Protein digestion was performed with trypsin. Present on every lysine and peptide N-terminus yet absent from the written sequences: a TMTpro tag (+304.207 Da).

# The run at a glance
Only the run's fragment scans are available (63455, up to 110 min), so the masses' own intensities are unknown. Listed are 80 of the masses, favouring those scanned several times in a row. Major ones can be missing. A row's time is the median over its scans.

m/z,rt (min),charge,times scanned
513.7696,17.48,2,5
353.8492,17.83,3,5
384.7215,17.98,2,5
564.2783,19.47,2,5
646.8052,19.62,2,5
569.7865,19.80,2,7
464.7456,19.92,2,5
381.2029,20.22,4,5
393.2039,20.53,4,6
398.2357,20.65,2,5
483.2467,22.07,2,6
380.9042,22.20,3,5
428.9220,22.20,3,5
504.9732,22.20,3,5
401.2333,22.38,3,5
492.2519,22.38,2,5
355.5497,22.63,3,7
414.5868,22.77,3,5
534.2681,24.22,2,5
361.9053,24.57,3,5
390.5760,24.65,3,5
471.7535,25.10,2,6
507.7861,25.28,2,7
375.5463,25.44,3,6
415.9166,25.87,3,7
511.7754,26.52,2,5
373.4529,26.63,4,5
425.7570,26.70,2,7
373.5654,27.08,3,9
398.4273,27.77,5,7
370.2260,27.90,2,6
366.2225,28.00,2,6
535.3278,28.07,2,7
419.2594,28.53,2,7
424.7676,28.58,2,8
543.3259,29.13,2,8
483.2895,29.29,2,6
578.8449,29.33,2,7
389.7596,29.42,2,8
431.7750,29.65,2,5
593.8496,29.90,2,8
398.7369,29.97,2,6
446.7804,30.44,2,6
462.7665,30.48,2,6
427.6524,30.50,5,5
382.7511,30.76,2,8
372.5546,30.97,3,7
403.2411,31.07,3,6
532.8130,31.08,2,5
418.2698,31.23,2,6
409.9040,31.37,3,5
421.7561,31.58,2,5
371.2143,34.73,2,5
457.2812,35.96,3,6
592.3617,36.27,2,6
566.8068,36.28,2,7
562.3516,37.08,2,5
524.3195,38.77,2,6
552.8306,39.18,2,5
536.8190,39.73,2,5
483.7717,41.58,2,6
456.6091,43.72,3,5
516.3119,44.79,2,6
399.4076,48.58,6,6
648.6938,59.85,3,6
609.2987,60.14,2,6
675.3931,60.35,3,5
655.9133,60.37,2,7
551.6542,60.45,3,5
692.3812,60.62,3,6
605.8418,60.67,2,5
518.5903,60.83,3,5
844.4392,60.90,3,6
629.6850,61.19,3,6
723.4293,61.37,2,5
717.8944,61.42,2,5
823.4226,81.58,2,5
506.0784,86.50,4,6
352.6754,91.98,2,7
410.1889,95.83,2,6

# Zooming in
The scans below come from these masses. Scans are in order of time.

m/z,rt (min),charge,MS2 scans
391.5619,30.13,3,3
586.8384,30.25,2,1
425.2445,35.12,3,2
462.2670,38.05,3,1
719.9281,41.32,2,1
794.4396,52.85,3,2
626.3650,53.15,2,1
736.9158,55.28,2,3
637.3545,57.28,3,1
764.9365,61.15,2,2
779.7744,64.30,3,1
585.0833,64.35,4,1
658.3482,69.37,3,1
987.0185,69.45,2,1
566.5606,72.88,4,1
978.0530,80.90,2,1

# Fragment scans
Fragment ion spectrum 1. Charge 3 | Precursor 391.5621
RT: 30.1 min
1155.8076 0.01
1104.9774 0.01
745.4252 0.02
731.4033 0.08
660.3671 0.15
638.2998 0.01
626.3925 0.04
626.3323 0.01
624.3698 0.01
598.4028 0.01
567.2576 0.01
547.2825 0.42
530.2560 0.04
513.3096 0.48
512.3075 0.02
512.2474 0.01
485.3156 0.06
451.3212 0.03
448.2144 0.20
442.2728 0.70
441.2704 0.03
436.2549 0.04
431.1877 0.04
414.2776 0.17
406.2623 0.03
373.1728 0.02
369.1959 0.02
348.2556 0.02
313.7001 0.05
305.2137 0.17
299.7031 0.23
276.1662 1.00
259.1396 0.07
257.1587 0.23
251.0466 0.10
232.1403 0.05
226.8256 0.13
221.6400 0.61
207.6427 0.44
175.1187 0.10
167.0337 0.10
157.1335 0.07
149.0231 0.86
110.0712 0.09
Ranked matches:
1) HAIVGDTR - almost certain
Fragment matches:
  110.0712 imm. H
  175.1187 y1
  221.6400 b1^2
  257.1587 b2^2
  259.1396 y2-NH3
  276.1662 y2
  305.2137 tag ion
  313.7001 b3^2
  373.1728 int(VGDT)
  414.2776 a1
  431.1877 y4-NH3
  442.2728 b1
  448.2144 y4
  485.3156 a2
  513.3096 b2
  530.2560 y5-NH3
  547.2825 y5
  598.4028 a3
  626.3925 b3
  660.3671 y6
  731.4033 y7

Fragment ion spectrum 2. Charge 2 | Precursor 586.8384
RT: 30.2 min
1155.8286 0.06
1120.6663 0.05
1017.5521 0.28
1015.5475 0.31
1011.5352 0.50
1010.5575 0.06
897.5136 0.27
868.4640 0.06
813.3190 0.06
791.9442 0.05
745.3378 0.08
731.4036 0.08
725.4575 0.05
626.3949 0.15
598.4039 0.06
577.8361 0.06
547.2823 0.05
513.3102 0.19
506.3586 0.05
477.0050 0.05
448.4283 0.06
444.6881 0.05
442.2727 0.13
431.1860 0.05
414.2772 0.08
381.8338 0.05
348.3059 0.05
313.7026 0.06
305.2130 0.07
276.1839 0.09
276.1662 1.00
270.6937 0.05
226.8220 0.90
Same neutral mass as scan 1, in a different charge state and at about the same time. Recurring here: scan 1's b1, b2, b3, y2, y5 and y7.
Ranked matches:
1) HAIVGDTR - highly likely
Fragment matches:
  276.1662 y2
  305.2130 tag ion
  414.2772 a1
  431.1860 y4-NH3
  442.2727 b1
  513.3102 b2
  547.2823 y5
  577.8361 precursor-H2O^2
  598.4039 a3
  626.3949 b3
  725.4575 b4
  731.4036 y7
  897.5136 b6

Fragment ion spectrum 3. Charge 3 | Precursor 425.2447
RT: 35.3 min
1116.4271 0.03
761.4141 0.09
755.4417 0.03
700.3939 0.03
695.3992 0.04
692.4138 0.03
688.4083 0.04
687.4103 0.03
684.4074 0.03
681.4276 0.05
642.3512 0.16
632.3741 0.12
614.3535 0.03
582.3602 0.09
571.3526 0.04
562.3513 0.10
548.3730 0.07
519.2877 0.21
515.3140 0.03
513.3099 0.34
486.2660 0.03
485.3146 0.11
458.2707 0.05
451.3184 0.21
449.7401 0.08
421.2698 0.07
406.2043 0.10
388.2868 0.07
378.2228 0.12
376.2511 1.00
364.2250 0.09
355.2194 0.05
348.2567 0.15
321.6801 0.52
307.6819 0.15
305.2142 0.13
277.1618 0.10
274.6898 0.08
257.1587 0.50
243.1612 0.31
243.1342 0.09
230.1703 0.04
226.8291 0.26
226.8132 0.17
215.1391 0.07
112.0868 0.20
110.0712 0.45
Ranked matches:
1) AHEIGVSTR - highly likely
Fragment matches:
  110.0712 imm. H
  112.0868 imm. R-NH3
  215.1391 int(EI-CO)
  243.1342 int(EI)
  257.1587 b2^2
  305.2142 tag ion
  307.6819 y6-H2O^2
  321.6801 b3^2
  348.2567 a1
  376.2511 b1
  378.2228 b4^2
  449.7401 y8^2
  485.3146 a2
  513.3099 b2
  519.2877 y5
  614.3535 a3
  632.3741 y6
  642.3512 b3
  755.4417 b4
  761.4141 y7

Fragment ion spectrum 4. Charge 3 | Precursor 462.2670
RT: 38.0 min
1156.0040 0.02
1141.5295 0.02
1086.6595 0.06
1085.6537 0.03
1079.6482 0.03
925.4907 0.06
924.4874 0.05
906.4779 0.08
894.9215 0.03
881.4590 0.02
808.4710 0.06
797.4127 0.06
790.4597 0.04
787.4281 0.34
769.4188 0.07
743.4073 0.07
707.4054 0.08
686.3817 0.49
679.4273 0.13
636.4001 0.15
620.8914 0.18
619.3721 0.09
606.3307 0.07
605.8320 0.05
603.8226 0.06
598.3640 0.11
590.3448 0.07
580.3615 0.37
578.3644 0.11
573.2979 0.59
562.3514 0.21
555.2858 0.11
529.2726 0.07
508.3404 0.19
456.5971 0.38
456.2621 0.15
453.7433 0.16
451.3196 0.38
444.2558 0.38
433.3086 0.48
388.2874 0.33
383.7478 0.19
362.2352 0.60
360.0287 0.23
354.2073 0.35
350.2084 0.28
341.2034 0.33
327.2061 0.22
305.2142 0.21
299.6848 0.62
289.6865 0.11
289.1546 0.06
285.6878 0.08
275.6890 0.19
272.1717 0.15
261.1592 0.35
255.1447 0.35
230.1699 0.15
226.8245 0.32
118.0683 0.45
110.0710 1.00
Ranked matches:
1) GVHTLEATPR - almost certain
Fragment matches:
  110.0710 imm. H
  255.1447 y2-NH3
  272.1717 y2
  299.6848 b3^2
  305.2142 tag ion
  341.2034 b4-H2O^2
  350.2084 b4^2
  362.2352 b1
  433.3086 a2
  444.2558 y4
  453.7433 y8-H2O^2
  456.2621 precursor-H2O^3
  555.2858 y5-H2O
  573.2979 y5
  598.3640 b3
  686.3817 y6
  769.4188 y7-H2O
  787.4281 y7
  906.4779 y8-H2O
  924.4874 y8
  925.4907 y8 M+1

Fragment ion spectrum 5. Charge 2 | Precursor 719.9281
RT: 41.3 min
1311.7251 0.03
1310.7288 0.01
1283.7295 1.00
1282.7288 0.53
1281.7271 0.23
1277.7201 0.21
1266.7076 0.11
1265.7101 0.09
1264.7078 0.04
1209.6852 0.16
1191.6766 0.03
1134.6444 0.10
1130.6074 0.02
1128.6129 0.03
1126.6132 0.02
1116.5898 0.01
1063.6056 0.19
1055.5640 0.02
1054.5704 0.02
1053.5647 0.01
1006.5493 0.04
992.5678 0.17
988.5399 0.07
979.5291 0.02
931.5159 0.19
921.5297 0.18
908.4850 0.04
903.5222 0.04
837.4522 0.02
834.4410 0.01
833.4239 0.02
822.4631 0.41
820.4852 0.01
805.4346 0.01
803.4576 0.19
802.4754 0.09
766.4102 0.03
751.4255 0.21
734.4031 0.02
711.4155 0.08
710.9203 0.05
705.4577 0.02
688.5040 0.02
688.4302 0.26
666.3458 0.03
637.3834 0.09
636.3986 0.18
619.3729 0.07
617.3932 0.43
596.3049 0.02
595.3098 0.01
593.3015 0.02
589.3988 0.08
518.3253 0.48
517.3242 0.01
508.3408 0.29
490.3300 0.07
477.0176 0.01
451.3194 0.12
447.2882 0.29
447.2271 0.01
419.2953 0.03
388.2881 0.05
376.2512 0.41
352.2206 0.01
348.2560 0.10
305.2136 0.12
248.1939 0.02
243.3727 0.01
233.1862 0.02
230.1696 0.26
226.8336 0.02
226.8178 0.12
Ranked matches:
1) AAAVANQ[Deamidated]GK - more likely than not
2) AAAVAN[Deamidated]QGK - less likely
Same sequence; the site is what is uncertain.
Fragment matches under the best match:
  305.2136 tag ion
  348.2560 a1
  376.2512 b1
  419.2953 a2
  447.2882 b2
  451.3194 y1
  490.3300 a3
  508.3408 y2
  518.3253 b3
  589.3988 a4
  617.3932 b4
  619.3729 y3-H2O
  637.3834 y3
  688.4302 b5
  710.9203 precursor-H2O^2
  711.4155 precursor-NH3^2
  734.4031 y4-NH3
  751.4255 y4
  802.4754 b6
  805.4346 y5-NH3
  822.4631 y5
  903.5222 a7
  921.5297 y6
  931.5159 b7
  988.5399 b8
  992.5678 y7
  1063.6056 y8

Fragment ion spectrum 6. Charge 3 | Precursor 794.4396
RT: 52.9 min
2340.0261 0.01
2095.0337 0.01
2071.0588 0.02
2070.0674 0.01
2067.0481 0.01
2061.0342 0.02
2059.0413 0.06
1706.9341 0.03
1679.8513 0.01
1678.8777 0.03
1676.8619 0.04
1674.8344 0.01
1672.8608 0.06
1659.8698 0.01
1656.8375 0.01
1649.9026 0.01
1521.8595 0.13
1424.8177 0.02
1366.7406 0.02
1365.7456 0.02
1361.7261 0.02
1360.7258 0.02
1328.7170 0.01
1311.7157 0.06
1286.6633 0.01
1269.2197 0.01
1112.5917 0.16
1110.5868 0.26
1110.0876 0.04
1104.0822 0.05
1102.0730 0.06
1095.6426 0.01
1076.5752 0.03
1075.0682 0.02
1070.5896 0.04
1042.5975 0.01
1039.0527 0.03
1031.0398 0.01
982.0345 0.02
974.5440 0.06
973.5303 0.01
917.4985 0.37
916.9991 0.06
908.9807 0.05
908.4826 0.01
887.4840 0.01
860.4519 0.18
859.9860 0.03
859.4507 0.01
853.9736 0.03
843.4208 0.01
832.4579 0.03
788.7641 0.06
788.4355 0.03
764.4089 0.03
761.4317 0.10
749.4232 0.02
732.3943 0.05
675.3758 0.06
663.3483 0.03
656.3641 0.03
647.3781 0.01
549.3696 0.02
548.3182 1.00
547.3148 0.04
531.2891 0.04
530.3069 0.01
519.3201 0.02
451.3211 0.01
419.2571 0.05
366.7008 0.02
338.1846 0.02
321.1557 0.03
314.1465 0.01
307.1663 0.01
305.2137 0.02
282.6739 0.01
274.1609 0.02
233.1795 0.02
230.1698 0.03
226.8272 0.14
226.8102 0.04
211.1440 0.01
Ranked matches:
1) NQQGQPISEKDPLYR - almost certain
Fragment matches:
  211.1440 int(PI)
  305.2137 tag ion
  314.1465 int(QQG)
  321.1557 y2-NH3
  338.1846 y2
  419.2571 b1
  519.3201 a2
  530.3069 y4-H2O
  531.2891 y4-NH3
  547.3148 b2
  548.3182 y4
  647.3781 a3
  656.3641 y8^2
  663.3483 y5
  675.3758 b3
  732.3943 b4
  761.4317 y10^2
  764.4089 int(SEKD)
  788.4355 precursor-H2O^3
  788.7641 precursor-NH3^3
  832.4579 a5
  843.4208 b5-NH3
  853.9736 y12^2
  859.9860 b10^2
  860.4519 b5
  908.9807 b11-NH3^2
  917.4985 b11^2
  974.5440 int(PISEKD)
  982.0345 y14^2
  1042.5975 a7
  1070.5896 b7
  1095.6426 y6
  1286.6633 b9
  1311.7157 y8
  1424.8177 y9
  1521.8595 y10
  1649.9026 y11
  1706.9341 y12

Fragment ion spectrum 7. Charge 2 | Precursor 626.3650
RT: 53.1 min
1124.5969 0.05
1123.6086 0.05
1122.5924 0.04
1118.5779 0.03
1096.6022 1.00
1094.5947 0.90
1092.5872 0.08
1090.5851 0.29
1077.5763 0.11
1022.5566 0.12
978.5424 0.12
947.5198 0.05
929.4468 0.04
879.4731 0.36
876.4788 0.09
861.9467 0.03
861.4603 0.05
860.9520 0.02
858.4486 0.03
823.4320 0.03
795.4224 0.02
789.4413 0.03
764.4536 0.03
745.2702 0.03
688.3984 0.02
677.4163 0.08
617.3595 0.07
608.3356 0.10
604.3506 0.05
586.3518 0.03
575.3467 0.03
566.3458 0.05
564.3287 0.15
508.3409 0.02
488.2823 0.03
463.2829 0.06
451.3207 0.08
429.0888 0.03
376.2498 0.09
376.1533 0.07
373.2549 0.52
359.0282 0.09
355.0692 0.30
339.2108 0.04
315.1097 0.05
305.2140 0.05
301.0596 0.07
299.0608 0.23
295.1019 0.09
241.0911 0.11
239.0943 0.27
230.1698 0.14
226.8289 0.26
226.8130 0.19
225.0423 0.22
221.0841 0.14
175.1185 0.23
Ranked matches:
1) ASTISN[Deamidated]VVR - almost certain
Fragment matches:
  175.1185 y1
  305.2140 tag ion
  373.2549 y3
  376.2498 b1
  463.2829 b2
  488.2823 y4
  564.3287 b3
  617.3595 precursor-H2O^2
  677.4163 b4
  688.3984 y6
  764.4536 b5
  789.4413 y7
  861.4603 b6-H2O
  876.4788 y8
  879.4731 b6
  978.5424 b7

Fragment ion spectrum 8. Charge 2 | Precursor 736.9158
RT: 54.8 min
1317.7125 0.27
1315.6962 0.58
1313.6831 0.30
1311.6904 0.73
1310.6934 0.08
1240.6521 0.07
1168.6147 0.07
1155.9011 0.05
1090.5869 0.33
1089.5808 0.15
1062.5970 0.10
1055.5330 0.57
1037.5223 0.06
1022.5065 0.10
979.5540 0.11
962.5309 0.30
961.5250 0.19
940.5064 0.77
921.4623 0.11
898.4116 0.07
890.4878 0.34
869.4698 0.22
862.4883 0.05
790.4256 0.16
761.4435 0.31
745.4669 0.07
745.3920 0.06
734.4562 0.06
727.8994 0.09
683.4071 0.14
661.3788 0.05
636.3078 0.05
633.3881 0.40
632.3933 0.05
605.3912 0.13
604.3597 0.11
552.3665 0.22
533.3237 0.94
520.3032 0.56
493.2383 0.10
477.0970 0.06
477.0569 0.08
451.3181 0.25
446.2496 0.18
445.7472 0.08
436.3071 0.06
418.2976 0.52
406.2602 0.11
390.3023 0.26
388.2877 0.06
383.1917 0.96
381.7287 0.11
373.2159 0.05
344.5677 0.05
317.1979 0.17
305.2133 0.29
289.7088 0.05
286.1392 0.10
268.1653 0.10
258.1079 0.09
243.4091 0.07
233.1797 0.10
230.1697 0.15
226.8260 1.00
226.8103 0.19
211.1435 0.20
Ranked matches:
1) IN[Deamidated]AGEMTK - almost certain
Fragment matches:
  258.1079 int(AGE)
  305.2133 tag ion
  390.3023 a1
  418.2976 b1
  451.3181 y1
  533.3237 b2
  552.3665 y2
  604.3597 b3
  633.3881 a4
  661.3788 b4
  683.4071 y3
  790.4256 b5
  869.4698 y5
  921.4623 b6
  940.5064 y6
  1022.5065 b7
  1037.5223 y7-H2O
  1055.5330 y7

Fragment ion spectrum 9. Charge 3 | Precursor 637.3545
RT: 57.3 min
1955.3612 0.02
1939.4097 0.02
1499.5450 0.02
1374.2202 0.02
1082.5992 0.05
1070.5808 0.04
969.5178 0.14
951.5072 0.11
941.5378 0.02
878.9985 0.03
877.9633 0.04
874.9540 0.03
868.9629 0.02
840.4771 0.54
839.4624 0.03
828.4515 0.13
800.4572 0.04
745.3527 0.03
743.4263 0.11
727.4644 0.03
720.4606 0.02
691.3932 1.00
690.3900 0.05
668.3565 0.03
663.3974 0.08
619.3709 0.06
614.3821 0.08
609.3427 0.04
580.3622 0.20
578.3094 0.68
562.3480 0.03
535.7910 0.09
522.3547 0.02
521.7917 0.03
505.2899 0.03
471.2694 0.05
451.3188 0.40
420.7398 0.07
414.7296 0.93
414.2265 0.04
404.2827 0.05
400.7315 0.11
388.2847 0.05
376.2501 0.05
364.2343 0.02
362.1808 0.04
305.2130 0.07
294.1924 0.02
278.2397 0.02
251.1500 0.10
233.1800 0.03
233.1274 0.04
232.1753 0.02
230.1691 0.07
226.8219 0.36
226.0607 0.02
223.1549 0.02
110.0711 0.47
Ranked matches:
1) ASDIHIEPYEK - almost certain
Fragment matches:
  110.0711 imm. H
  223.1549 int(IH-CO)
  251.1500 int(IH)
  305.2130 tag ion
  364.2343 int(IHI)
  376.2501 b1
  414.7296 b5^2
  420.7398 y4^2
  451.3188 y1
  471.2694 b6^2
  535.7910 b7^2
  562.3480 y2-H2O
  578.3094 b3
  580.3622 y2
  663.3974 a4
  691.3932 b4
  743.4263 y3
  800.4572 a5
  828.4515 b5
  840.4771 y4
  941.5378 b6
  951.5072 y5-H2O
  969.5178 y5
  1070.5808 b7
  1082.5992 y6

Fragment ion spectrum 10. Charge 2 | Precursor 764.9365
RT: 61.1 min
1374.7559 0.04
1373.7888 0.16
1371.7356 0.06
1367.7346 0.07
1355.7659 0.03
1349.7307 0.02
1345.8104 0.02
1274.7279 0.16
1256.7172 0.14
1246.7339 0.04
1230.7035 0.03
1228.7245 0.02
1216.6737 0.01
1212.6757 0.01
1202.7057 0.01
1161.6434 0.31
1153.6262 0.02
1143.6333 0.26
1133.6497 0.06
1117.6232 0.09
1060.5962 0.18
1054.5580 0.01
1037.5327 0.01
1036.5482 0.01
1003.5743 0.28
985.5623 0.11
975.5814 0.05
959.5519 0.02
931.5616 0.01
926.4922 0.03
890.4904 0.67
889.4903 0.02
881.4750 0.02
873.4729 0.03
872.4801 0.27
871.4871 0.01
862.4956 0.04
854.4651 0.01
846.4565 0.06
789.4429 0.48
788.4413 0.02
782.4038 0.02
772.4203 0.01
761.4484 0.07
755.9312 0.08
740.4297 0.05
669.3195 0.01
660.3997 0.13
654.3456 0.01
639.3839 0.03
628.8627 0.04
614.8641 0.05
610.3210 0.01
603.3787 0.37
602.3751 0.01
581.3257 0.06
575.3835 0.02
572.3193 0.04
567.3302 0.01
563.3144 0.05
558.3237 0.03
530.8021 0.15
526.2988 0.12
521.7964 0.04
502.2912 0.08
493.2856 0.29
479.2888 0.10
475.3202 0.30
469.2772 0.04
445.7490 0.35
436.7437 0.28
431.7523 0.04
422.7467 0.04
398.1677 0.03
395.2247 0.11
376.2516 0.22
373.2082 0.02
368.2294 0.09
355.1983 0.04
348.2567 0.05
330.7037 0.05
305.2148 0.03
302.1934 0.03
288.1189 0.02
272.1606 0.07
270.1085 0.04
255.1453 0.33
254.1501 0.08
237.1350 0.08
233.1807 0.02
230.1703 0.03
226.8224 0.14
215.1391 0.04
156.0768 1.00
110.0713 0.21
Ranked matches:
1) AVQGETIGTLVH - almost certain
Fragment matches:
  110.0713 imm. H
  156.0768 y1
  215.1391 int(TI)
  237.1350 y2-H2O
  254.1501 int(TIG-H2O)
  255.1453 y2
  270.1085 int(GET-H2O)
  272.1606 int(TIG)
  288.1189 int(GET)
  305.2148 tag ion
  348.2567 a1
  368.2294 y3
  373.2082 int(TIGT)
  376.2516 b1
  469.2772 y4
  475.3202 b2
  526.2988 y5
  575.3835 a3
  603.3787 b3
  639.3839 y6
  660.3997 b4
  740.4297 y7
  755.9312 precursor-H2O^2
  761.4484 a5
  772.4203 b5-NH3
  789.4429 b5
  862.4956 a6
  872.4801 b6-H2O
  890.4904 b6
  926.4922 y9
  975.5814 a7
  985.5623 b7-H2O
  1003.5743 b7
  1036.5482 y10-H2O
  1037.5327 y10-NH3
  1054.5580 y10
  1060.5962 b8
  1133.6497 a9
  1143.6333 b9-H2O
  1153.6262 y11
  1161.6434 b9
  1246.7339 a10
  1256.7172 b10-H2O
  1274.7279 b10
  1345.8104 a11
  1373.7888 b11

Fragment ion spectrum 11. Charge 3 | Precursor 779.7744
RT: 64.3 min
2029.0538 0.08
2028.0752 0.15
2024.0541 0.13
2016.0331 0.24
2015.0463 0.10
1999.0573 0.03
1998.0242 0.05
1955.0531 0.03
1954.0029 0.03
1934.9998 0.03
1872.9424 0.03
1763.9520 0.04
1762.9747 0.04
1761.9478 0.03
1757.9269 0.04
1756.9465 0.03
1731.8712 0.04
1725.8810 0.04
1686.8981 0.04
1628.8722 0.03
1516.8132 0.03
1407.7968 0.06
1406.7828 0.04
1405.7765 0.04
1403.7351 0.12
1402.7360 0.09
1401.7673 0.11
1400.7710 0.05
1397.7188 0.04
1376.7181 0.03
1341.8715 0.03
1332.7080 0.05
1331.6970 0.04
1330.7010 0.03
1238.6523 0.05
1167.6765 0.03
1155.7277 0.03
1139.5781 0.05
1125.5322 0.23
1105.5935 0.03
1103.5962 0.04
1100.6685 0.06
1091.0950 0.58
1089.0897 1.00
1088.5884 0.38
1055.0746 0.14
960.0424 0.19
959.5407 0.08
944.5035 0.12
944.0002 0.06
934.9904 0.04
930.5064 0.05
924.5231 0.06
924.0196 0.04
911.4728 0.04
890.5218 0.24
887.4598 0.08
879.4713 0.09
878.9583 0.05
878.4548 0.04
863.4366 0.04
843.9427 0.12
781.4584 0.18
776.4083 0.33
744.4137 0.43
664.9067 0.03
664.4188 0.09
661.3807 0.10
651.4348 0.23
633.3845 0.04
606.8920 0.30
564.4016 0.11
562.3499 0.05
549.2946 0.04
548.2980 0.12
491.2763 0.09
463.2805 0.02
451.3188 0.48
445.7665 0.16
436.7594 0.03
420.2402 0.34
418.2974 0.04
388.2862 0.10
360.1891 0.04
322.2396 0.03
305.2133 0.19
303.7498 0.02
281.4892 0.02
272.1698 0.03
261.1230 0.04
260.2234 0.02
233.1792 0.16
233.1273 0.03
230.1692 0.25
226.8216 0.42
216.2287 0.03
Ranked matches:
1) DAGIDSFDKESIK - almost certain
Fragment matches:
  305.2133 tag ion
  420.2402 b1
  451.3188 y1
  463.2805 a2
  491.2763 b2
  548.2980 b3
  564.4016 y2
  606.8920 y5^2
  633.3845 a4
  651.4348 y3
  661.3807 b4
  776.4083 b5
  781.4584 y8^2
  843.9427 b10^2
  863.4366 b6
  878.4548 b11-H2O^2
  878.9583 b11-H2O^2 M+1
  887.4598 b11^2
  924.0196 y11^2
  924.5231 y11^2 M+1
  934.9904 b12-H2O^2
  944.0002 b12^2
  944.5035 b12^2 M+1
  959.5407 y12^2
  1125.5322 b8

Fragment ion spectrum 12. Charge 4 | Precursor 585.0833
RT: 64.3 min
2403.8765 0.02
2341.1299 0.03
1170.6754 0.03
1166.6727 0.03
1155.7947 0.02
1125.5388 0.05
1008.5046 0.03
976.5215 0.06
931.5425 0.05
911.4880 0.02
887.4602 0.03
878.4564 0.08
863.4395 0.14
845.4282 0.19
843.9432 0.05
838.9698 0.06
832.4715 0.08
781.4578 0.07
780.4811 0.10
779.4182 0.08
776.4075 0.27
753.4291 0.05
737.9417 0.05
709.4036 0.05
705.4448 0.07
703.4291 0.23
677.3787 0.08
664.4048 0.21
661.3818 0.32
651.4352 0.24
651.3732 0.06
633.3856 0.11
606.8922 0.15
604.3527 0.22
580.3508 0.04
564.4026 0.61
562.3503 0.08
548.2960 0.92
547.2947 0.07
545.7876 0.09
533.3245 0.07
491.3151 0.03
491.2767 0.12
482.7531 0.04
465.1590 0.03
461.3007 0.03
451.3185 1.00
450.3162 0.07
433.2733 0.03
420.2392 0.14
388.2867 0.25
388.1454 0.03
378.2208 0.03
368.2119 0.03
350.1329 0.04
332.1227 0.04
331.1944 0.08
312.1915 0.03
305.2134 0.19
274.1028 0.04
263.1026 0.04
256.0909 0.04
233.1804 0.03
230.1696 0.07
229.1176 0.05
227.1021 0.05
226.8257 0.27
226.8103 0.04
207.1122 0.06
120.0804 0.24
The same neutral mass as scan 11, at another charge and at about the same time. The peaks in common include that scan's b8, b10^2, b11^2, y1, y2, y3, y5^2 and y8^2.
Ranked matches:
1) DAGIDSFDKESIK - almost certain
Fragment matches:
  120.0804 imm. F
  229.1176 int(ID)
  263.1026 int(FD)
  305.2134 tag ion
  332.1227 int(DSF-H2O)
  350.1329 int(DSF)
  420.2392 b1
  451.3185 y1
  465.1590 int(DSFD)
  491.2767 b2
  548.2960 b3
  562.3503 int(KE)
  564.4026 y2
  606.8922 y5^2
  633.3856 a4
  651.4352 y3
  661.3818 b4
  664.4048 y6^2
  677.3787 int(DKE)
  737.9417 y7^2
  776.4075 b5
  779.4182 b9^2
  780.4811 y4
  781.4578 y8^2
  838.9698 y9^2
  843.9432 b10^2
  845.4282 b6-H2O
  863.4395 b6
  878.4564 b11-H2O^2
  887.4602 b11^2
  1125.5388 b8

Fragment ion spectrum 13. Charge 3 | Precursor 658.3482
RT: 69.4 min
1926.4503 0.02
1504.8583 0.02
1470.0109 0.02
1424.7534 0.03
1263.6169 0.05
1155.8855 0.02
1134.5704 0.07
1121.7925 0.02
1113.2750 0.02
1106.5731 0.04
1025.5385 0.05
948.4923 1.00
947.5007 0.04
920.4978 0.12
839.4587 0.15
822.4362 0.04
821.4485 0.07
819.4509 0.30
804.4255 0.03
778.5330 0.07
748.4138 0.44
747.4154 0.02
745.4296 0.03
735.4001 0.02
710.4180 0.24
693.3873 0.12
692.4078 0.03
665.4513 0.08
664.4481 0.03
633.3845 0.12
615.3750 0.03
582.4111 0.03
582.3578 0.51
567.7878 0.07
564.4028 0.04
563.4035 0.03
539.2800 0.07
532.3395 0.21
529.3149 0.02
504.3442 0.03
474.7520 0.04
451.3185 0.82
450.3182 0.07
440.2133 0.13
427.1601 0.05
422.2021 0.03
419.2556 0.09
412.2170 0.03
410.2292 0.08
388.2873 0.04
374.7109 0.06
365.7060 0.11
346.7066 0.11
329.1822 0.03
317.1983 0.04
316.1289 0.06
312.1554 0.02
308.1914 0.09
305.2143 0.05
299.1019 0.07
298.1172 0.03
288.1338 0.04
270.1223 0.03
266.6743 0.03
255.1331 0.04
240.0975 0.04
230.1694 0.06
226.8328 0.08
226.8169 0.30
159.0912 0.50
Ranked matches:
1) GGLTDAEWEQMK - almost certain
Fragment matches:
  159.0912 imm. W
  288.1338 int(EW-CO)
  298.1172 int(EW-H2O)
  305.2143 tag ion
  316.1289 int(EW)
  419.2556 b2
  451.3185 y1
  504.3442 a3
  532.3395 b3
  582.3578 y2
  615.3750 b4-H2O
  633.3845 b4
  692.4078 y3-H2O
  693.3873 y3-NH3
  710.4180 y3
  748.4138 b5
  819.4509 b6
  821.4485 y4-H2O
  822.4362 y4-NH3
  839.4587 y4
  920.4978 a7
  948.4923 b7
  1025.5385 y5
  1106.5731 a8
  1134.5704 b8
  1263.6169 b9

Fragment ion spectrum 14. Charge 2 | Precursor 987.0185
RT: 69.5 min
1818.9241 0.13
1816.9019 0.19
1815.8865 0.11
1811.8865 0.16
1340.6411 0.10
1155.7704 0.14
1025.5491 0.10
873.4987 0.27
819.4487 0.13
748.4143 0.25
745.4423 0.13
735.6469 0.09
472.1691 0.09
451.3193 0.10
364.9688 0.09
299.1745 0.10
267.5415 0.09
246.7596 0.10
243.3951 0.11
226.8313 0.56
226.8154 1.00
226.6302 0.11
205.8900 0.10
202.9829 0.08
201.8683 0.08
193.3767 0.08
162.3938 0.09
Same neutral mass as scan 13, at another charge and at about the same time. The peaks in common include scan 13's b5, b6, y1 and y5.
Ranked matches:
1) GGLTDAEWEQMK - highly likely
Fragment matches:
  451.3193 y1
  748.4143 b5
  819.4487 b6
  1025.5491 y5
  1340.6411 y8

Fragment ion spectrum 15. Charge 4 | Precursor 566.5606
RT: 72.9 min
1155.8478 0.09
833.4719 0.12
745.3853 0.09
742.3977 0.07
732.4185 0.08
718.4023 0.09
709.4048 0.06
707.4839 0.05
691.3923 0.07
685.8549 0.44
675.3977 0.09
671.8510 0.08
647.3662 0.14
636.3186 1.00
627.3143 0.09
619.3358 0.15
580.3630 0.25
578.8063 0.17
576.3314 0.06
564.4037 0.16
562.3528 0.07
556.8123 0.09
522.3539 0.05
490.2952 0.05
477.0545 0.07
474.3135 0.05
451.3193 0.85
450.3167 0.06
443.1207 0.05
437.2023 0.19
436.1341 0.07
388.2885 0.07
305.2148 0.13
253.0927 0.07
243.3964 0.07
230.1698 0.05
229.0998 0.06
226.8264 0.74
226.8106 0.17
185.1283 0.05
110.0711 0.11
Ranked matches:
1) ANELTWHDVLAEEK - almost certain
Fragment matches:
  110.0711 imm. H
  185.1283 int(LA)
  253.0927 int(HD)
  305.2148 tag ion
  451.3193 y1
  490.2952 b2
  562.3528 y2-H2O
  578.8063 b7^2
  580.3630 y2
  619.3358 b3
  627.3143 b8-H2O^2
  636.3186 b8^2
  685.8549 b9^2
  691.3923 y3-H2O
  709.4048 y3
  732.4185 b4
  742.3977 b10^2
  833.4719 b5

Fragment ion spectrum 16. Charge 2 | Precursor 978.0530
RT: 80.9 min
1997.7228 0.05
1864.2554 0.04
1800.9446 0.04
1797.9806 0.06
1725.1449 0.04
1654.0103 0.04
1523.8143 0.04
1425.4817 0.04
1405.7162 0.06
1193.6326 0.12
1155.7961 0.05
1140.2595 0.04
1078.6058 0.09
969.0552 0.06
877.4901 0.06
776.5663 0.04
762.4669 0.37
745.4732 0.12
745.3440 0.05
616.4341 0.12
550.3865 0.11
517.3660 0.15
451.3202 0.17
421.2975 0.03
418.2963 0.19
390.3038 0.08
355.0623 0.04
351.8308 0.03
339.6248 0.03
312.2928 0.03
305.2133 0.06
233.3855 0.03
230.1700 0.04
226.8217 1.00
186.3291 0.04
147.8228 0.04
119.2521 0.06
Ranked matches:
1) IVVEAFDDPDVK - almost certain
Fragment matches:
  305.2133 tag ion
  390.3038 a1
  418.2963 b1
  451.3202 y1
  517.3660 b2
  550.3865 y2
  616.4341 b3
  745.4732 b4
  762.4669 y4
  877.4901 y5
  969.0552 precursor-H2O^2
  1078.6058 b7
  1193.6326 b8
  1405.7162 b10

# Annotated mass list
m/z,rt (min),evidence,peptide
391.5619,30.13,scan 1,HAIVGDTR
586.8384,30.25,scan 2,HAIVGDTR
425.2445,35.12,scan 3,AHEIGVSTR
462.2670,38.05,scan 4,GVHTLEATPR
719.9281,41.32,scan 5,AAAVANQ[Deamidated]GK (site uncertain)
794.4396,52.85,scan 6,NQQGQPISEKDPLYR
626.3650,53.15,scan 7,ASTISN[Deamidated]VVR
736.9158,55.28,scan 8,IN[Deamidated]AGEMTK
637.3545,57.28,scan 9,ASDIHIEPYEK
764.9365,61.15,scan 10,AVQGETIGTLVH
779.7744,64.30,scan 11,DAGIDSFDKESIK
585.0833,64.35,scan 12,DAGIDSFDKESIK
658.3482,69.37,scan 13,GGLTDAEWEQMK
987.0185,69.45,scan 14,GGLTDAEWEQMK
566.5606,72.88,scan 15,ANELTWHDVLAEEK
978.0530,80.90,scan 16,IVVEAFDDPDVK